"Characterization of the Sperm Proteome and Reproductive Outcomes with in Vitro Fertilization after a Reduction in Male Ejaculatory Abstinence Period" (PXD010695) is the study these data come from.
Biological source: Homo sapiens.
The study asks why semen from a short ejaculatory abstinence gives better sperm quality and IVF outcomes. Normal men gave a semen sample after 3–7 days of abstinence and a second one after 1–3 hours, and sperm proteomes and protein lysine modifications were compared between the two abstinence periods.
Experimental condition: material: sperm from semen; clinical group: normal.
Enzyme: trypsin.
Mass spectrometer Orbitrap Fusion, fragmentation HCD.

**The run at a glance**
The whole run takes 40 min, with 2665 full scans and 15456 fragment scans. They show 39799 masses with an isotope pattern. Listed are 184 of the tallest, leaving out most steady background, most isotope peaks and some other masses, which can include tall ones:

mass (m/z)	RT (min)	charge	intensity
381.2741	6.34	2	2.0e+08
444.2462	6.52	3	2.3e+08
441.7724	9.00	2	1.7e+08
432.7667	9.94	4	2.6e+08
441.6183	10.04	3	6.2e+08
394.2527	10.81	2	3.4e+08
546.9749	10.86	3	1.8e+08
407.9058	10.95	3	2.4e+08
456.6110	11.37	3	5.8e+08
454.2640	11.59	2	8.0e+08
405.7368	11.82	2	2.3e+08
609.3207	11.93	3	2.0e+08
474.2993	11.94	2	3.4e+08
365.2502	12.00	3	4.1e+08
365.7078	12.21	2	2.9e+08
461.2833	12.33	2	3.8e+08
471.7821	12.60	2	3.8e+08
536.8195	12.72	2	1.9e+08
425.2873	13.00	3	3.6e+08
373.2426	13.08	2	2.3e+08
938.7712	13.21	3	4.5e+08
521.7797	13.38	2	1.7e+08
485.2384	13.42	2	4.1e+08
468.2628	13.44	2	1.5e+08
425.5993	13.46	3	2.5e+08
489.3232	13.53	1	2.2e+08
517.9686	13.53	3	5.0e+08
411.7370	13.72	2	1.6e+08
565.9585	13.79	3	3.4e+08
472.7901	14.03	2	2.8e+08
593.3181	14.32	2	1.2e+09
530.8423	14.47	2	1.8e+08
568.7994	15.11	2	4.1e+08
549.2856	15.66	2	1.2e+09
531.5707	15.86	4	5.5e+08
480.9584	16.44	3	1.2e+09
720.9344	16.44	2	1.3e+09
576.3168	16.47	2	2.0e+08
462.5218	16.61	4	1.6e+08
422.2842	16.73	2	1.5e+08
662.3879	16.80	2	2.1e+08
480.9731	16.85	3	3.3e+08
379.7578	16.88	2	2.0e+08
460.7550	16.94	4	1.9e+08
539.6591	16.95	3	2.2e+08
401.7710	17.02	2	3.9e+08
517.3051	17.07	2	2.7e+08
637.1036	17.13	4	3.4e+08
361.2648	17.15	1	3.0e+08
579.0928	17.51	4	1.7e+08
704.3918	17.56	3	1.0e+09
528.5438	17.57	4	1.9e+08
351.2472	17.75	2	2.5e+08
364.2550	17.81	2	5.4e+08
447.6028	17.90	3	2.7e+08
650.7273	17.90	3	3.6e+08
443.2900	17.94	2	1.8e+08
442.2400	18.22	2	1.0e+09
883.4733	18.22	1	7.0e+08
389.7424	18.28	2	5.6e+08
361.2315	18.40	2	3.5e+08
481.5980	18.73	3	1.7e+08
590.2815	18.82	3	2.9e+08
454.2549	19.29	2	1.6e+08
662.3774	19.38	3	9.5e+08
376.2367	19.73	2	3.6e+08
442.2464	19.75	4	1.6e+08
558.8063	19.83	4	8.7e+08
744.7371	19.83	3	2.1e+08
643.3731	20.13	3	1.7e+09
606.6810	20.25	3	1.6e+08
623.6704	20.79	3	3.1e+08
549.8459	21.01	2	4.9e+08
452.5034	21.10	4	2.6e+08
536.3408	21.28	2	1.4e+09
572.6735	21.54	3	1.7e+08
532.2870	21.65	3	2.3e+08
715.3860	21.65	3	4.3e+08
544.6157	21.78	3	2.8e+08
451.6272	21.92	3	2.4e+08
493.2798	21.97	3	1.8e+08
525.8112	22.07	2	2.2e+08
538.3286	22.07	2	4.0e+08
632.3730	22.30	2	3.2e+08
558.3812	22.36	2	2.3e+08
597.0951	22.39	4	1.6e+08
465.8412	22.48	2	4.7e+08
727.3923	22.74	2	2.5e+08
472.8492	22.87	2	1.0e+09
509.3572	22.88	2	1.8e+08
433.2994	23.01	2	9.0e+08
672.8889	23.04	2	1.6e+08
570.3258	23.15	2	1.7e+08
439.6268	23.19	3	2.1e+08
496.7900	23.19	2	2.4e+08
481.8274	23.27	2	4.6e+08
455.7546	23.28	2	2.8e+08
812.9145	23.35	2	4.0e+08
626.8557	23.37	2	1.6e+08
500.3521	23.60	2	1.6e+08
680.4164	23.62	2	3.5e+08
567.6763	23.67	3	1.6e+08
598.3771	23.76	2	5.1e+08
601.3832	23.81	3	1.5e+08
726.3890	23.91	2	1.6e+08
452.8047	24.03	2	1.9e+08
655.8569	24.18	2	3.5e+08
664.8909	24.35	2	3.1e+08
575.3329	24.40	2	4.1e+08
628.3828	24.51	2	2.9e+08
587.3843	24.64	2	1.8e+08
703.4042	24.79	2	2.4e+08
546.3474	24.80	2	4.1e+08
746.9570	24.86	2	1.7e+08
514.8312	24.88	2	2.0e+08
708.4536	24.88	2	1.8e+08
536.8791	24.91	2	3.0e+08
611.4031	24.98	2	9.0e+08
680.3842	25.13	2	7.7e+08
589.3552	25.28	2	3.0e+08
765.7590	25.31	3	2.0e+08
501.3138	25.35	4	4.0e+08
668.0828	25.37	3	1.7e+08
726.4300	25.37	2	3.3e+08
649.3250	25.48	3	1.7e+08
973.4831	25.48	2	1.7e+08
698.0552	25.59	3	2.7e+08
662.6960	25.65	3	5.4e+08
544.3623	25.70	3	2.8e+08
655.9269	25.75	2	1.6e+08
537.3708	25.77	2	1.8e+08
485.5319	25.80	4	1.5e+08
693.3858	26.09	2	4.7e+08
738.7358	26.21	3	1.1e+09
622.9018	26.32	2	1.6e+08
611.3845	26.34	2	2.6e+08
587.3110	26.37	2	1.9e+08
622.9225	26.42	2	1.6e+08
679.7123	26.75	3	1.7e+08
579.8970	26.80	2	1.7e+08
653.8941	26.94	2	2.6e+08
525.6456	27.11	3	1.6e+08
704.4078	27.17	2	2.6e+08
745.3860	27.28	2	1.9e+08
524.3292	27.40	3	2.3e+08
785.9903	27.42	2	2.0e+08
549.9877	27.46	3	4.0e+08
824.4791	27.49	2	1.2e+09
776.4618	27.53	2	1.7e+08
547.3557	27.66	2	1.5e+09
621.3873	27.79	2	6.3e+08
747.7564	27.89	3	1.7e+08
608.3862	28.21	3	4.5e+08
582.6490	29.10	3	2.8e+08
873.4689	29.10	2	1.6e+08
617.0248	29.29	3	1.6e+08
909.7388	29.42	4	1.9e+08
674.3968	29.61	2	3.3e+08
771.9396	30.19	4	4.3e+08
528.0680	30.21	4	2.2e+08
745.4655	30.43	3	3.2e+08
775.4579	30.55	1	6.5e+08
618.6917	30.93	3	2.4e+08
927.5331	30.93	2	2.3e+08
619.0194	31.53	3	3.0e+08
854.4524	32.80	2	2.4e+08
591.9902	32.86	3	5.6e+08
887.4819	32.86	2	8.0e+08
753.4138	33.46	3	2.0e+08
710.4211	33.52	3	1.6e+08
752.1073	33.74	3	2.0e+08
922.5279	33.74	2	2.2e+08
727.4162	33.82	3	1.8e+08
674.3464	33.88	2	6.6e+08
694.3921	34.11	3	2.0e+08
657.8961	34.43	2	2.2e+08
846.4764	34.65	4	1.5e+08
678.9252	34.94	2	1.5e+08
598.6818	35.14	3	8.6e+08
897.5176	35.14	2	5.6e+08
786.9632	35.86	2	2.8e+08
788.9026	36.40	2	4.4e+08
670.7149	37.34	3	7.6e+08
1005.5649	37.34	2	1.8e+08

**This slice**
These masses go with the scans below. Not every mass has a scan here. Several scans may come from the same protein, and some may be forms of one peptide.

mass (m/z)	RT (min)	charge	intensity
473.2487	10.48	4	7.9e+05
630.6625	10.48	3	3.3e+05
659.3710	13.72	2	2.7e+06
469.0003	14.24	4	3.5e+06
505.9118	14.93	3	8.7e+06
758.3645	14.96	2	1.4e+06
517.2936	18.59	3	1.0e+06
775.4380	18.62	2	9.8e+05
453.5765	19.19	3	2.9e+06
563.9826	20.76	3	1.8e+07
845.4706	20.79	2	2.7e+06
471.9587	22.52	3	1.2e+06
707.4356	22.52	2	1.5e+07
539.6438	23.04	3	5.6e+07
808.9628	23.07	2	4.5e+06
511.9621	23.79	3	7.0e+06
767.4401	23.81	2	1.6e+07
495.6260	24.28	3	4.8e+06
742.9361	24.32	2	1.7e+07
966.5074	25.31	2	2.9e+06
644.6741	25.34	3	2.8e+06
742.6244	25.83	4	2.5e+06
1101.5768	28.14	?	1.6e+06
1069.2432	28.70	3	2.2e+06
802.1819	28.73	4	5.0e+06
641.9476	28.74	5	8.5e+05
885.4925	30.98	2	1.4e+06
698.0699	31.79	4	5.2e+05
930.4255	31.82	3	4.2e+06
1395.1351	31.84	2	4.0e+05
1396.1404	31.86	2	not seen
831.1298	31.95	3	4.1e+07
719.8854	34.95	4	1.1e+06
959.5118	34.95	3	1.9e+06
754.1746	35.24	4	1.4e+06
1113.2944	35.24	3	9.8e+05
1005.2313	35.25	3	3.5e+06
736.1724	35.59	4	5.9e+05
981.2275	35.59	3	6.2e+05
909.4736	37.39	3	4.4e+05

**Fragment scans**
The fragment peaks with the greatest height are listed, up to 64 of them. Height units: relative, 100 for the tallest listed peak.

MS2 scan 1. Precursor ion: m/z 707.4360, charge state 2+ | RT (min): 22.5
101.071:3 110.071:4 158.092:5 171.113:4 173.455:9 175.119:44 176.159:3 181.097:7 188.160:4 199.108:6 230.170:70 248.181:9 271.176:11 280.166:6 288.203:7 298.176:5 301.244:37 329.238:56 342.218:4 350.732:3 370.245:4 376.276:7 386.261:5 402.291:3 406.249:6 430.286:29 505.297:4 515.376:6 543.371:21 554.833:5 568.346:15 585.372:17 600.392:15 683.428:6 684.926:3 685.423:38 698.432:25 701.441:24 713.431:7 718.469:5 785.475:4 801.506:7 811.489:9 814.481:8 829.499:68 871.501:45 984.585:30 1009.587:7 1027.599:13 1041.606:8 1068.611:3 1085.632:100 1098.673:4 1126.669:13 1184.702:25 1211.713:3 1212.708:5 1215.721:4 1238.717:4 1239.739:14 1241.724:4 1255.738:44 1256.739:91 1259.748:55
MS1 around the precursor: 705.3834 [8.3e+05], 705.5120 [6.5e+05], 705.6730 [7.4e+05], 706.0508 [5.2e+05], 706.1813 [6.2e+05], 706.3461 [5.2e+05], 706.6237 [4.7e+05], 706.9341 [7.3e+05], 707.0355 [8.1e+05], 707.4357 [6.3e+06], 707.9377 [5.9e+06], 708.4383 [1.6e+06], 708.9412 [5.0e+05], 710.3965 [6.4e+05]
Annotation: imm(Q) = 101.07, y1-17 = 158.09, internal-LG = 171.11, y1 = 175.12, internal-PT-18 = 181.10, internal-PT = 199.11, cleaved tag = 230.17, y2-17 = 271.18, internal-PTV-18 = 280.17, y2 = 288.20, internal-PTV = 298.18, a1 = 301.24, b1 = 329.24, y3-17 = 370.25, a2 = 402.29, b2 = 430.29, a3 = 515.38, b3 = 543.37, y5-17 = 568.35, y5 = 585.37, b4 = 600.39, b5-18 = 683.43, p-18^2+ = 698.43, b5 = 701.44, y6 = 713.43, a6 = 801.51, b6-18 = 811.49, y7 = 814.48, b6 = 829.50, y8 = 871.50, y9 = 984.59, b8-18 = 1009.59, b8 = 1027.60, y10-17 = 1068.61, y10 = 1085.63, a9 = 1098.67, b9 = 1126.67
Sequence: [TMT6plex]-VTLGTQPTVLR
How sure: 0.99
From: DNA damage-binding protein 1 (DDB1, Q16531)

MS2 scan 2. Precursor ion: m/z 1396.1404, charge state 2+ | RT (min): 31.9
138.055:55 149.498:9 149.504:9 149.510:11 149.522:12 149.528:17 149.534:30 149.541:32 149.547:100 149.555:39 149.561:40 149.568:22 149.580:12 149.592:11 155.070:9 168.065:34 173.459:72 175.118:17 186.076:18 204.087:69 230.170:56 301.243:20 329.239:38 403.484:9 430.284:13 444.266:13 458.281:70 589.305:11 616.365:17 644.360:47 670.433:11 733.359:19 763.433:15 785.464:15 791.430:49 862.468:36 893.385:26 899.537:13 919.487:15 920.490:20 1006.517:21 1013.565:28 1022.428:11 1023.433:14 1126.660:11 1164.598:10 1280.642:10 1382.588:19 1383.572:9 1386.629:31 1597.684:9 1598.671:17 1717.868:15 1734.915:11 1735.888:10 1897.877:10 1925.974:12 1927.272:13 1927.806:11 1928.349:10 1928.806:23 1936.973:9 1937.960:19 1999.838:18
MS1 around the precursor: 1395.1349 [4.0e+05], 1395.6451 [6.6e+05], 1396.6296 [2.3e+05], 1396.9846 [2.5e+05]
Annotation: y1 = 175.12, cleaved tag = 230.17, a1 = 301.24, b1 = 329.24, a2 = 430.28, b2 = 458.28, y5 = 589.31, a3 = 616.37, b3 = 644.36, y7 = 733.36, a4 = 763.43, b4 = 791.43, b5 = 862.47, y8 = 893.39, b6 = 919.49, b6 M+1 = 920.49, b7 = 1006.52, y9 = 1022.43, y9 M+1 = 1023.43, y12 = 1382.59, p-17^2+ = 1386.63, y14 = 1597.68, y17 = 1927.81, y17 M+1 = 1928.81
Sequence: [TMT6plex]-VEWFAGSWSQC[Carbamidomethyl]SIEC[Carbamidomethyl]GSGTQQR via the M+2 peak
How sure: 0.98
From: Thrombospondin type-1 domain-containing protein 4 (THSD4, Q6ZMP0)

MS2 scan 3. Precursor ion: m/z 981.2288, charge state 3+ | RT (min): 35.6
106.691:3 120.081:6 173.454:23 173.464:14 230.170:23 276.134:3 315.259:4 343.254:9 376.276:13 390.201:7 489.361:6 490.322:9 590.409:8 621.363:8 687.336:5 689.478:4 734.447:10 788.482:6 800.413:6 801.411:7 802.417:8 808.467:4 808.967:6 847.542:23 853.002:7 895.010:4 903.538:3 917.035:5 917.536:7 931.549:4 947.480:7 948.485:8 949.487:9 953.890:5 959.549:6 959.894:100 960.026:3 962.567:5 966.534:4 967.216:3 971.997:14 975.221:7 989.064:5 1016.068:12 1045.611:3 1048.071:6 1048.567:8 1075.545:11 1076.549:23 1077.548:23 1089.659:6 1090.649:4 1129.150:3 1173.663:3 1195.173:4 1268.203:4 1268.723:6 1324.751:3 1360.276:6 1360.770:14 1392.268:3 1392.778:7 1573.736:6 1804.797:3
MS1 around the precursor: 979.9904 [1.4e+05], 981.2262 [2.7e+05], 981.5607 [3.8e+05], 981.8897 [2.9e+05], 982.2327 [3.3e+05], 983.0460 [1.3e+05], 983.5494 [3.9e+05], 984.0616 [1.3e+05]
Annotation: imm(F) = 120.08, cleaved tag = 230.17, a1 = 315.26, b1 = 343.25, y1 = 376.28, y2 = 489.36, b2 = 490.32, y3 = 590.41, b3 = 621.36, y4 = 689.48, b4 = 734.45, b9^2+ = 788.48, b10^2+ = 853.00, b11^2+ = 917.04, b11^2+ M+1 = 917.54, p-64^3+ = 959.89, y7 = 962.57, p-18^3+ = 975.22, y8-64 = 1045.61, b13^2+ = 1048.07, b13^2+ M+1 = 1048.57, b7 = 1089.66, y9-64 = 1173.66
Sequence: [TMT6plex]-LFMLLLEK[TMT6plex]EEQM[Oxidation]DGTVTLK[TMT6plex]
How sure: 0.99
From: DNA damage-binding protein 1 (DDB1, Q16531)

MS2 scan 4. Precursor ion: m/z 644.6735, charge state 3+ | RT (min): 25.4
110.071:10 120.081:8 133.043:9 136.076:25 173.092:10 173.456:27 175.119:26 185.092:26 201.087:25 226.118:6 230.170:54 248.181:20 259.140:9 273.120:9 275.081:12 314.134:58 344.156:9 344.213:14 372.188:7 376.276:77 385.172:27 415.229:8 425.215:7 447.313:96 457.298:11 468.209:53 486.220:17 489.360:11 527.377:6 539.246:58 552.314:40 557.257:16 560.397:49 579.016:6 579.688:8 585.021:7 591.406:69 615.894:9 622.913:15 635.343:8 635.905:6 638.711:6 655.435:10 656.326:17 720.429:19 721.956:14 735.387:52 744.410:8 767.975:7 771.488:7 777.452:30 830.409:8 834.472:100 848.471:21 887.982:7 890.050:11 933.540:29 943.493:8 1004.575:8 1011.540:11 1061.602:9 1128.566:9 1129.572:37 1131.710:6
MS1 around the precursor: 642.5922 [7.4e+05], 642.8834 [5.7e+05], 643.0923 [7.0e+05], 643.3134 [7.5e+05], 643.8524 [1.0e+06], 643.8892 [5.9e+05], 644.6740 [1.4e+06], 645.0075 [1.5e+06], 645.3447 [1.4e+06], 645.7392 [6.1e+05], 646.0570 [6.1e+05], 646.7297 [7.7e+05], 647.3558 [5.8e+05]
Annotation: imm(C(cam)) = 133.04, internal-AT = 173.09, b2 = 185.09, internal-AE = 201.09, cleaved tag = 230.17, internal-AGSG = 273.12, internal-GGC[Carbamidomethyl] = 275.08, b3 = 314.13, y1 = 376.28, b4 = 385.17, y2 = 447.31, b5-18 = 468.21, b5 = 486.22, b6-18 = 539.25, b6 = 557.26, y3 = 560.40, b7 = 656.33, y4 = 720.43, y5 = 777.45, y6 = 834.47, y7 = 933.54, y8 = 1004.58, y9 = 1061.60
Sequence: [Acetyl]-AAEATAVAGSGAVGGC[Carbamidomethyl]LAK[TMT6plex]
How sure: 0.99
From: Choline/ethanolamine kinase (CHKB, Q9Y259)
Looks chimeric with: [TMT6plex]-NLYDLYTR [z=2] - y1 = 175.12, b2 = 457.30, y4 = 552.31, b4 = 735.39, y6 = 830.41, b5 = 848.47, y7 = 943.49, b6 = 1011.54

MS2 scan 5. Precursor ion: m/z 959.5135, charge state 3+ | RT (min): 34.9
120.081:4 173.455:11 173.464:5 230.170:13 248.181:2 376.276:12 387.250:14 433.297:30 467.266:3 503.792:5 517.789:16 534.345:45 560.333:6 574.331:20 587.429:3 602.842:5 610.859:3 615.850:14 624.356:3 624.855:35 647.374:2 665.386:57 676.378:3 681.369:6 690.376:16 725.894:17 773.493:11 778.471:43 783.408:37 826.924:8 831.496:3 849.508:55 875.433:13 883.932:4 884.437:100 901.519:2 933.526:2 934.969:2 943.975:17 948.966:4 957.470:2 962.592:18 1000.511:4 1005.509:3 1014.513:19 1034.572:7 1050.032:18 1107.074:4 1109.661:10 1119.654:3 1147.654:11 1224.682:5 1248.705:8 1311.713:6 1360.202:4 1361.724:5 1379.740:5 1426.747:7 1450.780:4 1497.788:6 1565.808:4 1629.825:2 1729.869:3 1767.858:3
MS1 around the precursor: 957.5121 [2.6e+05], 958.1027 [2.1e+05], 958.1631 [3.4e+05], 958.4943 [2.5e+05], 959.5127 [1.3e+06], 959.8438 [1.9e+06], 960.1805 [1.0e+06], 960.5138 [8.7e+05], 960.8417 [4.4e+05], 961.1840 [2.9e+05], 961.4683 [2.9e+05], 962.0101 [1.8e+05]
Annotation: imm(F) = 120.08, cleaved tag = 230.17, y1 = 376.28, b3^2+ = 387.25, y2 = 433.30, b4^2+ = 467.27, b5^2+ = 517.79, y3 = 534.35, b6^2+ = 574.33, b1 = 587.43, b7-18^2+ = 615.85, b7^2+ = 624.86, y4-18 = 647.37, y4 = 665.39, b8-18^2+ = 681.37, b8^2+ = 690.38, b9^2+ = 725.89, b3 = 773.49, y5 = 778.47, b10^2+ = 783.41, b11^2+ = 826.92, y6-18 = 831.50, y6 = 849.51, b12-18^2+ = 875.43, b12^2+ = 884.44, b4 = 933.53, b13-18^2+ = 948.97, y7 = 962.59, b14-18^2+ = 1005.51, b14^2+ = 1014.51, b5 = 1034.57, b15^2+ = 1050.03, y8 = 1109.66, a6 = 1119.65, b6 = 1147.65, y9 = 1224.68, b7 = 1248.71, y10 = 1311.71, b8-18 = 1361.72, b8 = 1379.74, y11 = 1426.75, b9 = 1450.78, y12 = 1497.79, b10 = 1565.81, y14 = 1729.87, b12 = 1767.86
Sequence: [TMT6plex]-K[TMT6plex]ADC[Carbamidomethyl]TITMADSDFLALMTGK[TMT6plex]
How sure: 0.99
From: Sterol carrier protein 2 (SCP2, P22307)

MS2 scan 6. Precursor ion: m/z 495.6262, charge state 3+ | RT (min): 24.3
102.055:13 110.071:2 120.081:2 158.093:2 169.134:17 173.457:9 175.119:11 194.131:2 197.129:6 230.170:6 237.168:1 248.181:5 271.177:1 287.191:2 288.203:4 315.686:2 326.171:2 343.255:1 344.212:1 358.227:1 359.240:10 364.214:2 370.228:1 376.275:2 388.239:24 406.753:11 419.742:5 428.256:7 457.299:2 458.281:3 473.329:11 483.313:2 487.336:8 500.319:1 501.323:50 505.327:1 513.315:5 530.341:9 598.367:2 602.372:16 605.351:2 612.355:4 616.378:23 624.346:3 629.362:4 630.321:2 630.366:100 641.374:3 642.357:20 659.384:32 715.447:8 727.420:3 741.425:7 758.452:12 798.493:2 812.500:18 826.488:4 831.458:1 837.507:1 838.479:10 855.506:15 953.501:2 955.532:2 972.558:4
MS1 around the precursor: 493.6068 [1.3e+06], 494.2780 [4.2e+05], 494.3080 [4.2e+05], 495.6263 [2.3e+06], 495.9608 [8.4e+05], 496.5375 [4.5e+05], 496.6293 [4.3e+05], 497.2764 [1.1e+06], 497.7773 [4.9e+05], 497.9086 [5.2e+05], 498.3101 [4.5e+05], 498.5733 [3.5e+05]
Annotation: imm(E) = 102.06, y1-17 = 158.09, y1 = 175.12, cleaved tag = 230.17, y2-17 = 271.18, y2 = 288.20, y8-17^2+ = 419.74, y8^2+ = 428.26, a3 = 473.33, b3-18 = 483.31, b3 = 501.32, a4 = 602.37, b4-18 = 612.36, b4 = 630.37, b5 = 727.42, y7-17 = 741.43, y7 = 758.45, y8-17 = 838.48, y8 = 855.51
Sequence: [TMT6plex]-ALSEPLSAAQLR
How sure: 0.85
From: Cholinephosphotransferase 1 (CHPT1, Q8WUD6)

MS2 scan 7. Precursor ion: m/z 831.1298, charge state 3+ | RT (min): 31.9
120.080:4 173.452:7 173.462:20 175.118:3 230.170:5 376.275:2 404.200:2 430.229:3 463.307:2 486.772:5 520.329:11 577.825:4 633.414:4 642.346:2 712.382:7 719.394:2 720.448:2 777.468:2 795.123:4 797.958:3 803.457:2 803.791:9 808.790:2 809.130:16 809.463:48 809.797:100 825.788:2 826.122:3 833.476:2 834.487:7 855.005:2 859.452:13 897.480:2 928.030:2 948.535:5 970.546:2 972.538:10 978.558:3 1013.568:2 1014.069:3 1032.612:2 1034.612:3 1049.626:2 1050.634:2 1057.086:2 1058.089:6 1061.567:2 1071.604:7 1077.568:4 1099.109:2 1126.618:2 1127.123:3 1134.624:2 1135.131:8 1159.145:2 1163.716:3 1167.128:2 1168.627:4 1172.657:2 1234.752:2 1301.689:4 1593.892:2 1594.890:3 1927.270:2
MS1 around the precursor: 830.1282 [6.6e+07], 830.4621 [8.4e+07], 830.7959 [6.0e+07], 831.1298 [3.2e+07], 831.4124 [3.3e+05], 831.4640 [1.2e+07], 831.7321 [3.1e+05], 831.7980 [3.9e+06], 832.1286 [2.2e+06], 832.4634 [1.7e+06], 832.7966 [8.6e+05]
Annotation: -
Sequence: unknown

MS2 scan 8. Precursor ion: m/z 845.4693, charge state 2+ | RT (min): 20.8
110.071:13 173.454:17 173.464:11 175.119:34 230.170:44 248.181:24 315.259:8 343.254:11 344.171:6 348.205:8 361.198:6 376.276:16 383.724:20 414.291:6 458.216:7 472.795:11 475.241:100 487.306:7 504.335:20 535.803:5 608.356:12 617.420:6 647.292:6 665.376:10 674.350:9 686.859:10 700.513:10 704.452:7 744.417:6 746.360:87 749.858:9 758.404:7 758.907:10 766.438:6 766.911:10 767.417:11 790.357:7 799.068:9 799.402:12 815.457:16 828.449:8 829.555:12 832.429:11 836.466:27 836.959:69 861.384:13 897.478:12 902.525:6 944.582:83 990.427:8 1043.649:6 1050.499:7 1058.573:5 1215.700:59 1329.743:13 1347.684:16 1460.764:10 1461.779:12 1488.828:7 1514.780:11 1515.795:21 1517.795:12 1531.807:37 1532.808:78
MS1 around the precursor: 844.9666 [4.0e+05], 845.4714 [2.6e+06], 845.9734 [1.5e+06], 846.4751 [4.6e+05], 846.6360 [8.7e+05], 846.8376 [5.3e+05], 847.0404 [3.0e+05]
Annotation: y1 = 175.12, cleaved tag = 230.17, a1 = 315.26, b1 = 343.25, y2-17 = 344.17, y2 = 361.20, y3-17 = 458.22, y3 = 475.24, internal-K[TMT6plex]E = 487.31, b7^2+ = 608.36, y5 = 647.29, b8^2+ = 665.38, y9^2+ = 674.35, b2 = 700.51, y6 = 746.36, b3 = 829.56, p-18^2+ = 836.47, p-17^2+ = 836.96, y7 = 861.38, b4 = 944.58, y8 = 990.43, b5 = 1043.65, b7 = 1215.70, b8 = 1329.74, y9 = 1347.68
Sequence: [TMT6plex]-IK[TMT6plex]EDVGDNWR
How sure: 0.99
From: Protein Hook homolog 1 (HOOK1, Q9UJC3)

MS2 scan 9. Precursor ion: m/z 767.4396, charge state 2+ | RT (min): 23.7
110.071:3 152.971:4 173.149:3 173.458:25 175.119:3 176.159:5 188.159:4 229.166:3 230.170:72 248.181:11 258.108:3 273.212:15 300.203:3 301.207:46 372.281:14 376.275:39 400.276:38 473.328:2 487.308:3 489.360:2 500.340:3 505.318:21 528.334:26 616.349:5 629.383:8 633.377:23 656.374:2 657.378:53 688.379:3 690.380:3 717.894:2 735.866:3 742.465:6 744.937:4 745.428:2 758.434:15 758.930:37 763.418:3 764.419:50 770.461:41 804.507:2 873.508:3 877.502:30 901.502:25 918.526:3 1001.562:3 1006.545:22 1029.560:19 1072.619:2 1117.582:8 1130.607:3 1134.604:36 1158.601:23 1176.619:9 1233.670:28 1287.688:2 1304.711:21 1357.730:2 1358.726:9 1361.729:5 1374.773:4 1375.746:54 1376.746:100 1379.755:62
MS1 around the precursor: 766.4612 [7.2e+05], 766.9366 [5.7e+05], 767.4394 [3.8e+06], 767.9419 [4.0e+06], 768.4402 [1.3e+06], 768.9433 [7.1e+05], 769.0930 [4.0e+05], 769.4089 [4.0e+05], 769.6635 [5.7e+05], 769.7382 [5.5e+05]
Annotation: cleaved tag = 230.17, internal-QE = 258.11, a1 = 273.21, b1 = 301.21, a2 = 372.28, y1 = 376.28, b2 = 400.28, y2-18 = 487.31, a3 = 500.34, y2 = 505.32, b3 = 528.33, y3-17 = 616.35, a4 = 629.38, y3 = 633.38, b4 = 657.38, a5 = 742.47, p-18^2+ = 758.43, p-17^2+ = 758.93, y4 = 764.42, b5 = 770.46, a6 = 873.51, y5 = 877.50, b6 = 901.50, a7 = 1001.56, y6 = 1006.55, b7 = 1029.56, y7-17 = 1117.58, a8 = 1130.61, y7 = 1134.60, b8 = 1158.60, y8 = 1233.67
Sequence: [TMT6plex]-AVQEIMQEK[TMT6plex]
How sure: 0.99
From: Trifunctional purine biosynthetic protein adenosine-3 (GART, P22102)

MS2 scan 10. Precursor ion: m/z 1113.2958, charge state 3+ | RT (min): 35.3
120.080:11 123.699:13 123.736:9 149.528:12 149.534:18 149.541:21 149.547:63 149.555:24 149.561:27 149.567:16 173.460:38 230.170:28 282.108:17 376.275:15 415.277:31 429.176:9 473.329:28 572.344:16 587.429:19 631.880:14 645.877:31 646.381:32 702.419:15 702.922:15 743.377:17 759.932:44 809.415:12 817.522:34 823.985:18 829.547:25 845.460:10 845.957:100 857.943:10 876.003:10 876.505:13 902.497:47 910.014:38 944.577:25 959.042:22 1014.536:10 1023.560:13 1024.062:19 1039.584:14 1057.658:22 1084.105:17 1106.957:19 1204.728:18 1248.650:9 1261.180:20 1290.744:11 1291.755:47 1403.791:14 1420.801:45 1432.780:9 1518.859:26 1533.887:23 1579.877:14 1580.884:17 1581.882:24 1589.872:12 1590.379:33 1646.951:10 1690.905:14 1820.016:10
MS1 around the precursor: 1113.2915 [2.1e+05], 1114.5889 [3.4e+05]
Annotation: imm(F) = 120.08, cleaved tag = 230.17, y1 = 376.28, y5^2+ = 415.28, y2 = 473.33, b7^2+ = 572.34, b1 = 587.43, b8^2+ = 645.88, y9^2+ = 646.38, b9^2+ = 702.42, b9^2+ M+1 = 702.92, b10^2+ = 759.93, b3 = 817.52, y12^2+ = 823.99, y5 = 829.55, b12^2+ = 845.96, b13^2+ = 902.50, y14^2+ = 910.01, y6 = 944.58, b14^2+ = 959.04, b15^2+ = 1023.56, y16^2+ = 1024.06, y7 = 1057.66, p-18^3+ = 1106.96, y8 = 1204.73, b8 = 1290.74, y9 = 1291.76, y10 = 1420.80, b22^2+ = 1432.78, b10 = 1518.86, y11 = 1533.89, b12 = 1690.91
Sequence: [TMT6plex]-K[TMT6plex]TEPATGFIDGDLIESFLDISRPK[TMT6plex] via the M+1 peak
How sure: 0.99
From: DNA damage-binding protein 1 (DDB1, Q16531)

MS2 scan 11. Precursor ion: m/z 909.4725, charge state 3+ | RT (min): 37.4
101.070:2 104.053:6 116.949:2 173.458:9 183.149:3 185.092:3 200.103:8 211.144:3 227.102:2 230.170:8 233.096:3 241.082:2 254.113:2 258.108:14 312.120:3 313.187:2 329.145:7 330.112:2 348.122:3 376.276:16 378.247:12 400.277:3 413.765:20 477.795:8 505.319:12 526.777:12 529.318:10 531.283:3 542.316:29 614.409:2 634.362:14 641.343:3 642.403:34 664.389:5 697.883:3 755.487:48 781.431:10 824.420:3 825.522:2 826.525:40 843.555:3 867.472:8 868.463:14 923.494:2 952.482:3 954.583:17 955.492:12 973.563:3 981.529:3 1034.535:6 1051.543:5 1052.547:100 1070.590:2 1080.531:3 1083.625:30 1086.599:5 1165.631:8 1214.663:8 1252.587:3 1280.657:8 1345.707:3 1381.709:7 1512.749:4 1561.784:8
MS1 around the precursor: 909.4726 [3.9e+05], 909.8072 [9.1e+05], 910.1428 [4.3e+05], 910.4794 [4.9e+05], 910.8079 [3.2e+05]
Annotation: imm(Q) = 101.07, imm(M) = 104.05, internal-LP-28 = 183.15, internal-PS = 185.09, internal-AQ = 200.10, internal-LP = 211.14, cleaved tag = 230.17, internal-MT = 233.10, internal-QE = 258.11, internal-LAQ = 313.19, internal-AQE = 329.15, internal-MTD-18 = 330.11, internal-MTD = 348.12, y1 = 376.28, b2 = 400.28, y2 = 505.32, y7^2+ = 526.78, b3 = 529.32, a4 = 614.41, y3 = 634.36, b4 = 642.40, b5 = 755.49, y4 = 781.43, b6 = 826.53, y5 = 868.46, b7 = 954.58, y6 = 955.49, y7-18 = 1034.54, y7 = 1052.55, b8 = 1083.63, y8 = 1165.63, b9 = 1214.66, y9 = 1280.66, b10 = 1345.71, y10 = 1381.71, y11 = 1512.75, b12 = 1561.78
Sequence: [TMT6plex]-AVEILAQEMMTDLPSSFEEK[TMT6plex]
How sure: 0.99
From: Sterol carrier protein 2 (SCP2, P22307)

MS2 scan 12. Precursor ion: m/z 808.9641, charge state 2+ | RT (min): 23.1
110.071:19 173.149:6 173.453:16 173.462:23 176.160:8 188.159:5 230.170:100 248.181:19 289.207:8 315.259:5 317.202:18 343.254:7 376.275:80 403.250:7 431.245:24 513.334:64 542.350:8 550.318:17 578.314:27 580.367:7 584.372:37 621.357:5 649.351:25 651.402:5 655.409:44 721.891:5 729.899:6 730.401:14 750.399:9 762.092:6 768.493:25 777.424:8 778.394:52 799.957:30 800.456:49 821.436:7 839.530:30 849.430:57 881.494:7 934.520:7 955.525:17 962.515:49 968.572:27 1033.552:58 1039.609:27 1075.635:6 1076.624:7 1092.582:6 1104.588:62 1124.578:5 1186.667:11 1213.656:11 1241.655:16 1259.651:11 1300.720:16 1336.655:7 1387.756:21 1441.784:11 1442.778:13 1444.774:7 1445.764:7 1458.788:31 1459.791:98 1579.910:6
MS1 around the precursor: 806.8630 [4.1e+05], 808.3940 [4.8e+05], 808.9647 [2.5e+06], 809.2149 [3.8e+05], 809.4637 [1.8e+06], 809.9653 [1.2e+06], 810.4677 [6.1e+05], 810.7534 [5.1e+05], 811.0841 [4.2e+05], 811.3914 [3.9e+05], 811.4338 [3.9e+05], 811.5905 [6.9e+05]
Annotation: imm(H) = 110.07, cleaved tag = 230.17, a1 = 289.21, b1 = 317.20, y1 = 376.28, a2 = 403.25, b2 = 431.25, y2 = 513.33, a3 = 550.32, b3 = 578.31, y3 = 584.37, a4 = 621.36, b4 = 649.35, y4 = 655.41, a5 = 750.40, y5 = 768.49, b5 = 778.39, p-18^2+ = 799.96, p-17^2+ = 800.46, a6 = 821.44, y6 = 839.53, b6 = 849.43, a7 = 934.52, b7 = 962.52, y7 = 968.57, b8 = 1033.55, y8 = 1039.61, b9 = 1104.59, a10 = 1213.66, b10 = 1241.66, y10 = 1300.72
Sequence: [TMT6plex]-SNFAEALAAHK[TMT6plex]
How sure: 0.99
From: Protein disulfide-isomerase (P4HB, P07237)

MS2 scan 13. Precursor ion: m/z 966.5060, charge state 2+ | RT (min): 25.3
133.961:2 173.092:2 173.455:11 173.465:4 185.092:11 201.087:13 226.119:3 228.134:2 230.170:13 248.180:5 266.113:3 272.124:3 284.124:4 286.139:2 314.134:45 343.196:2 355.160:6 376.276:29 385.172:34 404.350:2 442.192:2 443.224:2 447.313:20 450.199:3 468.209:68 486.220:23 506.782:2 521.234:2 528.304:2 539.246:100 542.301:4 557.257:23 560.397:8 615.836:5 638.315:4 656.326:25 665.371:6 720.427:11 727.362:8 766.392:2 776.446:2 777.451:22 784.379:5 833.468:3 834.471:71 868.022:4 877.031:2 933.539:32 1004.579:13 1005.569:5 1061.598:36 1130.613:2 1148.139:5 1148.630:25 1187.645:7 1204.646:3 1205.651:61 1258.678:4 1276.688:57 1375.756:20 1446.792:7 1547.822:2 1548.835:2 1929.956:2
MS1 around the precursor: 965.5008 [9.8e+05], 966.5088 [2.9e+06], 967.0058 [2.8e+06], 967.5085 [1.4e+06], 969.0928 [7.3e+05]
The same neutral mass as scan 4, at another charge and at about the same time. The peaks in common include scan 4's y2, y3, y4, y5, y6, y7, y8 and y9.
Annotation: internal-AT = 173.09, b2 = 185.09, internal-AE = 201.09, internal-VAG = 228.13, cleaved tag = 230.17, internal-AEA = 272.12, a3 = 286.14, b3 = 314.13, internal-ATAV = 343.20, y1 = 376.28, b4 = 385.17, y2 = 447.31, b5-18 = 468.21, b5 = 486.22, b6-18 = 539.25, b6 = 557.26, y3 = 560.40, b7-18 = 638.32, b7 = 656.33, y4 = 720.43, b8 = 727.36, y5 = 777.45, b9 = 784.38, y6 = 834.47, y7 = 933.54, y8 = 1004.58, y9 = 1061.60, y10-18 = 1130.61, y10 = 1148.63, y11-18 = 1187.65, y11 = 1205.65, y12-18 = 1258.68, y12 = 1276.69, y13 = 1375.76, y14 = 1446.79
Sequence: [Acetyl]-AAEATAVAGSGAVGGC[Carbamidomethyl]LAK[TMT6plex]
How sure: 0.99
From: Choline/ethanolamine kinase (CHKB, Q9Y259)

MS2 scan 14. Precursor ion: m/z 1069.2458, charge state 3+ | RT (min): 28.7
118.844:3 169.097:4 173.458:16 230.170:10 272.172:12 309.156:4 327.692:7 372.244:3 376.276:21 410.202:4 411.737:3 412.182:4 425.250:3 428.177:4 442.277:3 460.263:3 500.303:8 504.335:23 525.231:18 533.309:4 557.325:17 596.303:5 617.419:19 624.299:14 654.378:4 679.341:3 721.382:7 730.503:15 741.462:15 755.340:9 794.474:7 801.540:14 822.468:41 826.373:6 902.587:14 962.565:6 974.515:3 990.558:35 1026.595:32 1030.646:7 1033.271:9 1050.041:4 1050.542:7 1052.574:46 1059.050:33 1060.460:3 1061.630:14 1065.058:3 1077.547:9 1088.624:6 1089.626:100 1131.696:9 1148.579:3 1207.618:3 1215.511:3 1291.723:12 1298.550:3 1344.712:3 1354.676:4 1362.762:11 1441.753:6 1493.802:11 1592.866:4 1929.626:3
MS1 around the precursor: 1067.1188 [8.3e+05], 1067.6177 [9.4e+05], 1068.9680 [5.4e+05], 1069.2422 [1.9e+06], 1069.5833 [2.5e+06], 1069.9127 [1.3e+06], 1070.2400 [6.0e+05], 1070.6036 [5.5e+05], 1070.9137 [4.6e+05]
Annotation: internal-PA = 169.10, cleaved tag = 230.17, internal-PPN = 309.16, b2 = 372.24, y1 = 376.28, internal-PPNT = 410.20, internal-PNTD = 428.18, b3 = 500.30, y2 = 504.34, internal-PPNTD = 525.23, internal-PPAPAV = 533.31, b4 = 557.33, y3 = 617.42, internal-PPNTDV = 624.30, b5 = 654.38, y4 = 730.50, a7 = 794.47, y5 = 801.54, b7 = 822.47, y6 = 902.59, a9 = 962.57, b9 = 990.56, y7 = 1030.65, y17-18^2+ = 1050.04, y17-17^2+ = 1050.54, y17^2+ = 1059.05, a10 = 1061.63, b10 = 1089.63, y8 = 1131.70, y9 = 1291.72, y24-18^2+ = 1344.71, y10 = 1362.76, y11 = 1493.80, y12 = 1592.87
Sequence: [TMT6plex]-AAQGPPAPAVPPNTDVMAC[Carbamidomethyl]TQTALLQK[TMT6plex]
How sure: 0.99
From: Protein ZNRD2 (ZNRD2, O60232)
Looks chimeric with: [TMT6plex]-SFVEAAGTTNFPANEPPVAPDESC[Carbamidomethyl]LK[TMT6plex] [z=3] - y7 = 1077.55, y8 = 1148.58, b10 = 1207.62, b11 = 1354.68, y11 = 1441.75

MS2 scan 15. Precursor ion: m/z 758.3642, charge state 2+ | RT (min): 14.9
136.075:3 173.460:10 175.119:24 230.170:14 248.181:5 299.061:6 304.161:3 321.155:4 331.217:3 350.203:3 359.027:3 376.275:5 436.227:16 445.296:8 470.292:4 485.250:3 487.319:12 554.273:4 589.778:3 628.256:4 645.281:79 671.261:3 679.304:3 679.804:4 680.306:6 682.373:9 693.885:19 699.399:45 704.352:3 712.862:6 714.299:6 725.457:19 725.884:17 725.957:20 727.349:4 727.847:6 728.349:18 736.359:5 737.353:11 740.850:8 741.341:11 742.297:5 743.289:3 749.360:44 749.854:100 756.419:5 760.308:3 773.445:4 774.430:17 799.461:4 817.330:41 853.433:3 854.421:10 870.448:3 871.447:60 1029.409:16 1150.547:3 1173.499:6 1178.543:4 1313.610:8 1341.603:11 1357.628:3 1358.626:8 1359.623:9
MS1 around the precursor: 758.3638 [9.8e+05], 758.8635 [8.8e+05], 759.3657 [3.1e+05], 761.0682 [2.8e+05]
Annotation: imm(Y) = 136.08, y1 = 175.12, cleaved tag = 230.17, y2-17 = 321.16, b1 = 331.22, b6^2+ = 436.23, b2-17 = 470.29, y3 = 485.25, b2 = 487.32, b8^2+ = 589.78, y4-17 = 628.26, y4 = 645.28, b4-17 = 682.37, b4 = 699.40, y5-17 = 743.29, p-18^2+ = 749.36, p-17^2+ = 749.85, b5 = 756.42, y5 = 760.31, y6 = 817.33, b6-18 = 853.43, b6-17 = 854.42, b6 = 871.45, y8 = 1029.41, a8 = 1150.55, b8 = 1178.54, a9 = 1313.61, b9 = 1341.60
Sequence: [TMT6plex]-TRPDGN[Deamidated]C[Carbamidomethyl]FYR
How sure: 0.99
From: Ubiquitin thioesterase OTUB1 (OTUB1, Q96FW1)

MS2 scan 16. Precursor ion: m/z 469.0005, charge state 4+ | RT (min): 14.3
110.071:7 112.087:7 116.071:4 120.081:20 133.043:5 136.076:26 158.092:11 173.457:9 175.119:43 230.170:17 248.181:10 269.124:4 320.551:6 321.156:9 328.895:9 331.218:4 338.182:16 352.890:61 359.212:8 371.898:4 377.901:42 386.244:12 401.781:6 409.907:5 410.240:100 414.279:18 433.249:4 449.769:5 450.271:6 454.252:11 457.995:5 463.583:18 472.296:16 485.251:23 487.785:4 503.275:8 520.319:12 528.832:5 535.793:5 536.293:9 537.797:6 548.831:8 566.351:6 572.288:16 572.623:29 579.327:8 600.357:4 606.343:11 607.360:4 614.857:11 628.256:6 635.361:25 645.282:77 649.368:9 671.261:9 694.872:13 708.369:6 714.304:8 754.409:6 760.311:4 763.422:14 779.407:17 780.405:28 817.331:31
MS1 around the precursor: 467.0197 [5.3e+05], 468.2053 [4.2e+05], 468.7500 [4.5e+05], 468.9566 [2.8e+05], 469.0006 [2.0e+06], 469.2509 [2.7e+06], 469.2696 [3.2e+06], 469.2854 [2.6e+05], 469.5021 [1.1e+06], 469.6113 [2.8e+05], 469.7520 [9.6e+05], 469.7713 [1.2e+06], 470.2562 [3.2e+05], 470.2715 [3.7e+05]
Compared with scan 15, this peptide measures about 357.26 Da heavier. Shared peaks include that scan's y1, y3, y4, y5 and y6. Shifted by that mass, divided by the ion's charge: scan 15's b6^2+ to 614.86 (b7^2+ here).
Annotation: imm(R-17) = 112.09, imm(F) = 120.08, imm(C(cam)) = 133.04, imm(Y) = 136.08, y1-17 = 158.09, y1 = 175.12, cleaved tag = 230.17, y2-17 = 321.16, y2 = 338.18, b5^3+ = 352.89, b6^3+ = 371.90, b7^3+ = 410.24, b3-17^2+ = 414.28, b8^3+ = 463.58, y3 = 485.25, b5-17^2+ = 520.32, b5^2+ = 528.83, b6-17^2+ = 548.83, b7-17^2+ = 606.34, b7^2+ = 614.86, y4-17 = 628.26, y4 = 645.28, b8^2+ = 694.87, y5 = 760.31, y6 = 817.33
Sequence: [TMT6plex]-K[TMT6plex]TRPDGN[Deamidated]C[Carbamidomethyl]FYR
How sure: 0.99
From: Ubiquitin thioesterase OTUB1 (OTUB1, Q96FW1)

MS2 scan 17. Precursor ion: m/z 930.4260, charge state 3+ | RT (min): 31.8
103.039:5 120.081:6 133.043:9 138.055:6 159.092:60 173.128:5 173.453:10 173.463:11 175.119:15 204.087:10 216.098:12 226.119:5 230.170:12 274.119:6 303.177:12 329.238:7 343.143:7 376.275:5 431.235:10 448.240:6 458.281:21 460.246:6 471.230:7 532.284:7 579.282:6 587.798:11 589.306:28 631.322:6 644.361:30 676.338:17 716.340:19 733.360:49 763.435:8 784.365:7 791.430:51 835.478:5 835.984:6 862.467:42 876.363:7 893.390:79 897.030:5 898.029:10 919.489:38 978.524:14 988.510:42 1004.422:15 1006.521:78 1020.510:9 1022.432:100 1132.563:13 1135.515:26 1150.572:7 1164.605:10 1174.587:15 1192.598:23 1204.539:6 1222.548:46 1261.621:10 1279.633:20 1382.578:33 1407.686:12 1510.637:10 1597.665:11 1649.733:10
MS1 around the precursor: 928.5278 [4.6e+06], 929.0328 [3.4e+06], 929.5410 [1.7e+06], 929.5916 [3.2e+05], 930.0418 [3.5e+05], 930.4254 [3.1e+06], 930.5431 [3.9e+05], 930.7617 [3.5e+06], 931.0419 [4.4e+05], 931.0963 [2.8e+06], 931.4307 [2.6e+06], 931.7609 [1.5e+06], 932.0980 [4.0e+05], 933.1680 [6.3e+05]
Annotation: imm(F) = 120.08, imm(C(cam)) = 133.04, imm(W) = 159.09, y1 = 175.12, internal-SQ = 216.10, cleaved tag = 230.17, internal-SW = 274.12, y2 = 303.18, b1 = 329.24, y3 = 431.24, b2 = 458.28, y4 = 532.28, y5 = 589.31, b3 = 644.36, y6 = 676.34, y7 = 733.36, a4 = 763.44, b4 = 791.43, b5 = 862.47, y8-17 = 876.36, y8 = 893.39, b6 = 919.49, a7 = 978.52, b7-18 = 988.51, y9-18 = 1004.42, b7 = 1006.52, y9 = 1022.43, y10 = 1135.52, a8 = 1164.61, b8-18 = 1174.59, b8 = 1192.60, y11-18 = 1204.54, y11 = 1222.55, b9-18 = 1261.62, b9 = 1279.63, y12 = 1382.58, b10 = 1407.69, y13 = 1510.64, y14 = 1597.67
Sequence: [TMT6plex]-VEWFAGSWSQC[Carbamidomethyl]SIEC[Carbamidomethyl]GSGTQQR
How sure: 0.99
From: Thrombospondin type-1 domain-containing protein 4 (THSD4, Q6ZMP0)

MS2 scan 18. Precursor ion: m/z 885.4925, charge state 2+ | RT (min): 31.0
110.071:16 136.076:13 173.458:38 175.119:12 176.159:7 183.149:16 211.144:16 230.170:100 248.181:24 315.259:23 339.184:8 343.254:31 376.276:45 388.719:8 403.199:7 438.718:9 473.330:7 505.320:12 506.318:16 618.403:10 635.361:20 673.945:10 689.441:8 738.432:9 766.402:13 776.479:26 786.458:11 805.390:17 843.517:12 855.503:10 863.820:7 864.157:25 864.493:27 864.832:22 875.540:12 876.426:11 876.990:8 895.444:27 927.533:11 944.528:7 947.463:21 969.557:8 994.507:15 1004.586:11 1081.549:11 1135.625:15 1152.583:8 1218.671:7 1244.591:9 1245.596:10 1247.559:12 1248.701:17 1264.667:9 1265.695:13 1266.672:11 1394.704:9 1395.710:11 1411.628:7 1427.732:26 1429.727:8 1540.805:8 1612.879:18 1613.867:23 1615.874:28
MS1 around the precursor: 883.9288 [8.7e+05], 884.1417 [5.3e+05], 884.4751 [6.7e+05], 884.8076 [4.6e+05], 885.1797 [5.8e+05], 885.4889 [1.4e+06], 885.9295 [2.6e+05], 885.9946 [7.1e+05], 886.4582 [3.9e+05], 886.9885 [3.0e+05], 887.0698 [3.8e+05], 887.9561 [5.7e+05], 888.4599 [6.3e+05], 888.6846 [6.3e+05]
Annotation: imm(Y) = 136.08, cleaved tag = 230.17, a1 = 315.26, b1 = 343.25, y1 = 376.28, y2 = 505.32, b2 = 506.32, y3 = 618.40, b3 = 635.36, y4 = 689.44, b4 = 766.40, y5 = 776.48, y6 = 875.54, b5 = 895.44, b6 = 994.51, y7 = 1004.59, b7 = 1081.55, y8 = 1135.63, b8 = 1152.58, y9 = 1264.67, b10 = 1394.70, b10 M+1 = 1395.71, y10 = 1427.73
Sequence: [TMT6plex]-IYEMEVSALEK[TMT6plex]
How sure: 0.99
From: Uncharacterized protein C5orf52 (C5orf52, A6NGY3)

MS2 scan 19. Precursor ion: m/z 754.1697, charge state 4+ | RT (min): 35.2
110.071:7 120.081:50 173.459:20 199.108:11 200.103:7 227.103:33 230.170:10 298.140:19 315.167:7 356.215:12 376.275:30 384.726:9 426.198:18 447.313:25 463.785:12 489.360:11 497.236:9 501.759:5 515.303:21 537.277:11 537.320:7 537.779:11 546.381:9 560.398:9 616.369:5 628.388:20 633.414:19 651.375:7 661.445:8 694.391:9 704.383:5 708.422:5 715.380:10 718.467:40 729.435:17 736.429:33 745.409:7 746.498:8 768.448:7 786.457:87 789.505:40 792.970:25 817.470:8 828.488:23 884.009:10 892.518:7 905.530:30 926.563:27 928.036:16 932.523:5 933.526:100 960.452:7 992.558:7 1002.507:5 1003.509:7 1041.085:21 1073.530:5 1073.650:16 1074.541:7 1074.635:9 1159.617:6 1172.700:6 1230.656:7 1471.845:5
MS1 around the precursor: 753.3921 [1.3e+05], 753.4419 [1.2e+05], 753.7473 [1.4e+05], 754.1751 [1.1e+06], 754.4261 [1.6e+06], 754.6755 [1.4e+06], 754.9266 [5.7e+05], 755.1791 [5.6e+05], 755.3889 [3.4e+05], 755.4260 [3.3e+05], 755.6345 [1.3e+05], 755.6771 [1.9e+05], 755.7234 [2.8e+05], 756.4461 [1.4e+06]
Annotation: imm(H) = 110.07, imm(F) = 120.08, internal-PE-28 = 199.11, internal-AQ = 200.10, internal-PE = 227.10, cleaved tag = 230.17, internal-PEA = 298.14, y1 = 376.28, internal-PEAQ = 426.20, y7^2+ = 463.79, y2 = 489.36, internal-PEAQA = 497.24, b3 = 515.30, y8^2+ = 537.32, y3 = 560.40, b4 = 628.39, y10^2+ = 651.38, y4 = 661.45, y18^3+ = 694.39, y5 = 718.47, b5 = 729.44, y12^2+ = 736.43, b6-18 = 768.45, b6 = 786.46, y6 = 789.51, y13^2+ = 792.97, y14^2+ = 828.49, y15-17^2+ = 884.01, y15^2+ = 892.52, a7 = 905.53, y7 = 926.56, y16^2+ = 928.04, b7 = 933.53, y17^2+ = 992.56, y18^2+ = 1041.09, b9 = 1159.62, y9 = 1172.70, b10 = 1230.66, y12 = 1471.85
Sequence: [TMT6plex]-GVEITGFPEAQALGLEVFHAGTALK[TMT6plex]
How sure: 0.90
From: Trifunctional purine biosynthetic protein adenosine-3 (GART, P22102)

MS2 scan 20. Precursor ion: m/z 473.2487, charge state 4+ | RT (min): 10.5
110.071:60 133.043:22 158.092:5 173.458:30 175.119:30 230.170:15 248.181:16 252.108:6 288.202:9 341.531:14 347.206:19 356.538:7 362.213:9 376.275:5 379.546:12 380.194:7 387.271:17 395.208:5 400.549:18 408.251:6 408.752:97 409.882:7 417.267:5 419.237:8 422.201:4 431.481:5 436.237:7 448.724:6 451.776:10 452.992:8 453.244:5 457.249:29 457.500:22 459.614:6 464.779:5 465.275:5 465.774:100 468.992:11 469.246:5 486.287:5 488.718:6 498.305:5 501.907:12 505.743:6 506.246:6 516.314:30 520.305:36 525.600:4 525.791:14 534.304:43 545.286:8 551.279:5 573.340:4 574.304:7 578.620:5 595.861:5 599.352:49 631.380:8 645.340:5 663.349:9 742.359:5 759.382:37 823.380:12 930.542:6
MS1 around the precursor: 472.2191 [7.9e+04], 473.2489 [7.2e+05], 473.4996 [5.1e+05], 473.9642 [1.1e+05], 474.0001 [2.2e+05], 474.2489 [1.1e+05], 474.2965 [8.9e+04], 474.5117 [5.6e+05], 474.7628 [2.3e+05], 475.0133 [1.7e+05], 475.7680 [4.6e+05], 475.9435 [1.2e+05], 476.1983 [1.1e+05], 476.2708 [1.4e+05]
Annotation: imm(H) = 110.07, imm(C(cam)) = 133.04, y1-17 = 158.09, y1 = 175.12, cleaved tag = 230.17, internal-NH = 252.11, y2 = 288.20, b5^3+ = 356.54, y3 = 387.27, b3^2+ = 408.75, b6^3+ = 409.88, p-64^4+ = 457.25, p-64^4+ M+1 = 457.50, b4^2+ = 465.77, p-17^4+ = 468.99, p-17^4+ M+1 = 469.25, y4-18 = 498.31, b8^3+ = 501.91, y4 = 516.31, b5-17^2+ = 525.79, b5^2+ = 534.30, y5-64 = 599.35, y5-18 = 645.34, y5 = 663.35, y6-64 = 759.38, y6 = 823.38, b4 = 930.54
Sequence: [TMT6plex]-NK[TMT6plex]DNHC[Carbamidomethyl]M[Oxidation]EVIR
How sure: 0.99
From: Zinc-regulated GTPase metalloprotein activator 1E (ZNG1E, Q5RIA9) (or a close relative)

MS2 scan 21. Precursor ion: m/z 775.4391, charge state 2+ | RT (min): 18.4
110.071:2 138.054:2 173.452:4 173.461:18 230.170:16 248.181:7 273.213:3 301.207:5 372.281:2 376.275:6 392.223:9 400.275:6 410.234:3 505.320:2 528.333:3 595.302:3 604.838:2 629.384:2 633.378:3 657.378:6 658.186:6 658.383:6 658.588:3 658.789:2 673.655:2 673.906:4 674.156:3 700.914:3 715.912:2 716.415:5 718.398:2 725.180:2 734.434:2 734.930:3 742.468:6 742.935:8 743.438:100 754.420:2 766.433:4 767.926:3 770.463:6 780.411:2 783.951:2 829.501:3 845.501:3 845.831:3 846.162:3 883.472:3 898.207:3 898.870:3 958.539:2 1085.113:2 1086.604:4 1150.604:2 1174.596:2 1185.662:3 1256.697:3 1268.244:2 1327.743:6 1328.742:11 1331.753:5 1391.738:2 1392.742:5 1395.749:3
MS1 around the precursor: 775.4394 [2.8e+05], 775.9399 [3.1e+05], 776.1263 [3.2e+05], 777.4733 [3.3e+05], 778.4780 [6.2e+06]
Compared with scan 9, this peptide measures about 16.00 Da heavier. The peaks in common include scan 9's b1, b2, b3, b4, b5, y1, y2 and y3. Moved by the same mass: that scan's b8 to 1174.60, y4 to 780.41, y7 to 1150.60.
Annotation: cleaved tag = 230.17, a1 = 273.21, b1 = 301.21, a2 = 372.28, y1 = 376.28, b2 = 400.28, y2 = 505.32, b3 = 528.33, a4 = 629.38, y3 = 633.38, b4 = 657.38, y4-64 = 716.42, a5 = 742.47, p-64^2+ = 743.44, p-18^2+ = 766.43, b5 = 770.46, y4 = 780.41, y5-64 = 829.50, y6-64 = 958.54, y7-64 = 1086.60, y7 = 1150.60, b8 = 1174.60, y8-64 = 1185.66
Sequence: [TMT6plex]-AVQEIM[Oxidation]QEK[TMT6plex]
How sure: 0.90
From: Trifunctional purine biosynthetic protein adenosine-3 (GART, P22102)

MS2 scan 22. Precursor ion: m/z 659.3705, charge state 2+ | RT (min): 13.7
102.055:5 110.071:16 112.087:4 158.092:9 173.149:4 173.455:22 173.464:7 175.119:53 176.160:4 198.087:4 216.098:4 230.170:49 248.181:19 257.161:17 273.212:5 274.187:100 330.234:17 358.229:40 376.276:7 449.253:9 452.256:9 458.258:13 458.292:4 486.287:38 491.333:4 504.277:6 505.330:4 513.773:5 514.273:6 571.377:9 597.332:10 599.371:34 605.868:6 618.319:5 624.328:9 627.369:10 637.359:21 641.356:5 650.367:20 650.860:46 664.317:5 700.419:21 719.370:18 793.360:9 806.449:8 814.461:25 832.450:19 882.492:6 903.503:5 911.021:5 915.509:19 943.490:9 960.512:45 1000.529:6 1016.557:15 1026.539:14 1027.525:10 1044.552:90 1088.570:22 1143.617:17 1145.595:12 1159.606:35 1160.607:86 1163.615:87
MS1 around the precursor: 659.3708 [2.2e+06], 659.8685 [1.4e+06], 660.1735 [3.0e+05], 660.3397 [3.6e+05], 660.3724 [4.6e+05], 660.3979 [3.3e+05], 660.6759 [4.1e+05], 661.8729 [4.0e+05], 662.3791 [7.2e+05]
Annotation: imm(E) = 102.06, imm(R-17) = 112.09, y1-17 = 158.09, y1 = 175.12, internal-TN-18 = 198.09, internal-TN = 216.10, cleaved tag = 230.17, y2-17 = 257.16, y2 = 274.19, a1 = 330.23, b1 = 358.23, a2 = 458.29, b2 = 486.29, y4 = 504.28, a3 = 571.38, b3 = 599.37, y5 = 618.32, p-18^2+ = 650.37, p-17^2+ = 650.86, b4 = 700.42, y6 = 719.37, b5 = 814.46, y7 = 832.45, b6 = 915.51, y8-17 = 943.49, y8 = 960.51, a7 = 1016.56, b7-18 = 1026.54, b7-17 = 1027.53, b7 = 1044.55, b8 = 1143.62
Sequence: [TMT6plex]-QQLTNTEVR
How sure: 0.99
From: Dynamin-like GTPase OPA1, mitochondrial (OPA1, O60313)

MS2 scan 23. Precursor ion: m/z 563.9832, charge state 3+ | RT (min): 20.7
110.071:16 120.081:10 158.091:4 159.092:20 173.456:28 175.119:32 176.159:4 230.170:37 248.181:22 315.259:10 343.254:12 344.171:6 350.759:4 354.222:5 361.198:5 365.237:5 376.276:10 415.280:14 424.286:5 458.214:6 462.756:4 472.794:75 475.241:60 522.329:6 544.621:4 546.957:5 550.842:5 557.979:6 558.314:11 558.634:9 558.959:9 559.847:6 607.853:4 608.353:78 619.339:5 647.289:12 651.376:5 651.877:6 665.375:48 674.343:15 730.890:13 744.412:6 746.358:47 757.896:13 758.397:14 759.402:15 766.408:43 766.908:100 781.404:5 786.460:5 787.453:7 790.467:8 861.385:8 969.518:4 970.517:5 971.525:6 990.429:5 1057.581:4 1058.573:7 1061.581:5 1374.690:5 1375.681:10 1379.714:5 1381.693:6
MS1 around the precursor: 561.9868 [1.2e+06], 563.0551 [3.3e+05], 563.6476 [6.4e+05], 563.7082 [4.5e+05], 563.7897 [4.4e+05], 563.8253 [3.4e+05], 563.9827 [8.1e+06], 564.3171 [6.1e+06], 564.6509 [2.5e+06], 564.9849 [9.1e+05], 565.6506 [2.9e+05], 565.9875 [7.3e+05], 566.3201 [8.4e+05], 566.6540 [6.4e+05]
Same neutral mass as scan 8, at another charge and at about the same time. Shared peaks include that scan's y1, y2, y3, y5, y6, y7, y8 and y9^2+.
Annotation: y1-17 = 158.09, imm(W) = 159.09, y1 = 175.12, cleaved tag = 230.17, a1 = 315.26, b1 = 343.25, y2-17 = 344.17, b2^2+ = 350.76, y2 = 361.20, b3^2+ = 415.28, y3-17 = 458.21, b4^2+ = 472.79, y3 = 475.24, b5^2+ = 522.33, b6^2+ = 550.84, p-18^3+ = 557.98, p-18^3+ M+1 = 558.31, b7^2+ = 608.35, y5 = 647.29, b8^2+ = 665.38, y9^2+ = 674.34, y6 = 746.36, y7 = 861.39, y8 = 990.43
Sequence: [TMT6plex]-IK[TMT6plex]EDVGDNWR
How sure: 0.99
From: Protein Hook homolog 1 (HOOK1, Q9UJC3)

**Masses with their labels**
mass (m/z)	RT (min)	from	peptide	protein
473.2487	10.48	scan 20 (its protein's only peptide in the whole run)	[TMT6plex]-NK[TMT6plex]DNHC[Carbamidomethyl]M[Oxidation]EVIR	ZNG1E (or a close relative) (rests on one peptide)
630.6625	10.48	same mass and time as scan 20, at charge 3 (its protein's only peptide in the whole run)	[TMT6plex]-NK[TMT6plex]DNHC[Carbamidomethyl]M[Oxidation]EVIR	ZNG1E (or a close relative) (rests on one peptide)
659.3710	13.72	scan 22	[TMT6plex]-QQLTNTEVR	OPA1
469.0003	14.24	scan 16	[TMT6plex]-K[TMT6plex]TRPDGN[Deamidated]C[Carbamidomethyl]FYR	OTUB1
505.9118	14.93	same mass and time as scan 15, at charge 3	[TMT6plex]-TRPDGN[Deamidated]C[Carbamidomethyl]FYR	OTUB1
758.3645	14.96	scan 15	[TMT6plex]-TRPDGN[Deamidated]C[Carbamidomethyl]FYR	OTUB1
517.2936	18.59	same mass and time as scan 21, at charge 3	[TMT6plex]-AVQEIM[Oxidation]QEK[TMT6plex]	GART
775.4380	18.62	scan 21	[TMT6plex]-AVQEIM[Oxidation]QEK[TMT6plex]	GART
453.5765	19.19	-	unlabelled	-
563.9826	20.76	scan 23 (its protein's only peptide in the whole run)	[TMT6plex]-IK[TMT6plex]EDVGDNWR	HOOK1 (rests on one peptide)
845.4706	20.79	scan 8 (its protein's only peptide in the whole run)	[TMT6plex]-IK[TMT6plex]EDVGDNWR	HOOK1 (rests on one peptide)
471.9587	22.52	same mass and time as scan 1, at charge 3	[TMT6plex]-VTLGTQPTVLR	DDB1
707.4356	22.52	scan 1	[TMT6plex]-VTLGTQPTVLR	DDB1
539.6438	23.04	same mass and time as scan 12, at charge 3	[TMT6plex]-SNFAEALAAHK[TMT6plex]	P4HB
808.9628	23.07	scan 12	[TMT6plex]-SNFAEALAAHK[TMT6plex]	P4HB
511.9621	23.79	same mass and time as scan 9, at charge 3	[TMT6plex]-AVQEIMQEK[TMT6plex]	GART
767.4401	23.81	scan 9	[TMT6plex]-AVQEIMQEK[TMT6plex]	GART
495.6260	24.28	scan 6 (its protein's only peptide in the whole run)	[TMT6plex]-ALSEPLSAAQLR	CHPT1 (rests on one peptide)
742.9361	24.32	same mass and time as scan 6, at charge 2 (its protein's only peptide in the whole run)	[TMT6plex]-ALSEPLSAAQLR	CHPT1 (rests on one peptide)
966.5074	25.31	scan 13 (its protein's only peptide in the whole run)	[Acetyl]-AAEATAVAGSGAVGGC[Carbamidomethyl]LAK[TMT6plex]	CHKB (rests on one peptide)
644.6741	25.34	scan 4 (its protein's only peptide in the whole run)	[Acetyl]-AAEATAVAGSGAVGGC[Carbamidomethyl]LAK[TMT6plex]	CHKB (rests on one peptide)
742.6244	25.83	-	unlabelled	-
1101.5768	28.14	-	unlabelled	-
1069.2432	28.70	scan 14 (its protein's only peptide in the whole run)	[TMT6plex]-AAQGPPAPAVPPNTDVMAC[Carbamidomethyl]TQTALLQK[TMT6plex]	ZNRD2 (rests on one peptide)
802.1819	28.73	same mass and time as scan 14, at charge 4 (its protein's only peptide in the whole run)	[TMT6plex]-AAQGPPAPAVPPNTDVMAC[Carbamidomethyl]TQTALLQK[TMT6plex]	ZNRD2 (rests on one peptide)
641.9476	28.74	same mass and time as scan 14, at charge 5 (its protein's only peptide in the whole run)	[TMT6plex]-AAQGPPAPAVPPNTDVMAC[Carbamidomethyl]TQTALLQK[TMT6plex]	ZNRD2 (rests on one peptide)
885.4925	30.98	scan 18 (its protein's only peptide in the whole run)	[TMT6plex]-IYEMEVSALEK[TMT6plex]	C5orf52 (rests on one peptide)
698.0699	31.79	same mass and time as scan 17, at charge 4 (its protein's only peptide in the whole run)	[TMT6plex]-VEWFAGSWSQC[Carbamidomethyl]SIEC[Carbamidomethyl]GSGTQQR	THSD4 (rests on one peptide)
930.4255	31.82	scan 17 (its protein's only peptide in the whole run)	[TMT6plex]-VEWFAGSWSQC[Carbamidomethyl]SIEC[Carbamidomethyl]GSGTQQR	THSD4 (rests on one peptide)
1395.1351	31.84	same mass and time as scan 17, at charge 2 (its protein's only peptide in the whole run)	[TMT6plex]-VEWFAGSWSQC[Carbamidomethyl]SIEC[Carbamidomethyl]GSGTQQR	THSD4 (rests on one peptide)
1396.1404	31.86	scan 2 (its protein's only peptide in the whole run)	[TMT6plex]-VEWFAGSWSQC[Carbamidomethyl]SIEC[Carbamidomethyl]GSGTQQR via the M+2 peak	THSD4 (rests on one peptide)
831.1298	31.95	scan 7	unlabelled	-
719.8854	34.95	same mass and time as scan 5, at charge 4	[TMT6plex]-K[TMT6plex]ADC[Carbamidomethyl]TITMADSDFLALMTGK[TMT6plex]	SCP2
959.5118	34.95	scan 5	[TMT6plex]-K[TMT6plex]ADC[Carbamidomethyl]TITMADSDFLALMTGK[TMT6plex]	SCP2
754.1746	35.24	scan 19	[TMT6plex]-GVEITGFPEAQALGLEVFHAGTALK[TMT6plex]	GART
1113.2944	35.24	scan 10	[TMT6plex]-K[TMT6plex]TEPATGFIDGDLIESFLDISRPK[TMT6plex] via the M+1 peak	DDB1
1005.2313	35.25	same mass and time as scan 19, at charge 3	[TMT6plex]-GVEITGFPEAQALGLEVFHAGTALK[TMT6plex]	GART
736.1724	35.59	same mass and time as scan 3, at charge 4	[TMT6plex]-LFMLLLEK[TMT6plex]EEQM[Oxidation]DGTVTLK[TMT6plex]	DDB1
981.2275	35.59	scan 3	[TMT6plex]-LFMLLLEK[TMT6plex]EEQM[Oxidation]DGTVTLK[TMT6plex]	DDB1
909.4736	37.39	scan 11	[TMT6plex]-AVEILAQEMMTDLPSSFEEK[TMT6plex]	SCP2

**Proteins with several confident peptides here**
- Scans 1, 3 and 10: 3 peptides of DNA damage-binding protein 1 (DDB1, Q16531). These scans cover residues 280-298, 629-639 and 1081-1104 of its 1140 residues.
- Scans 5 and 11: 2 peptides of Sterol carrier protein 2 (SCP2, P22307). These scans cover residues 251-270 and 492-511 of its 547 residues.
- Scans 9, 19 and 21: 2 peptides of Trifunctional purine biosynthetic protein adenosine-3 (GART, P22102). These scans cover residues 170-178 and 351-375 of its 1010 residues.
- Scans 15 and 16: 2 peptides of Ubiquitin thioesterase OTUB1 (OTUB1, Q96FW1). These scans cover residues 84-94 of its 271 residues.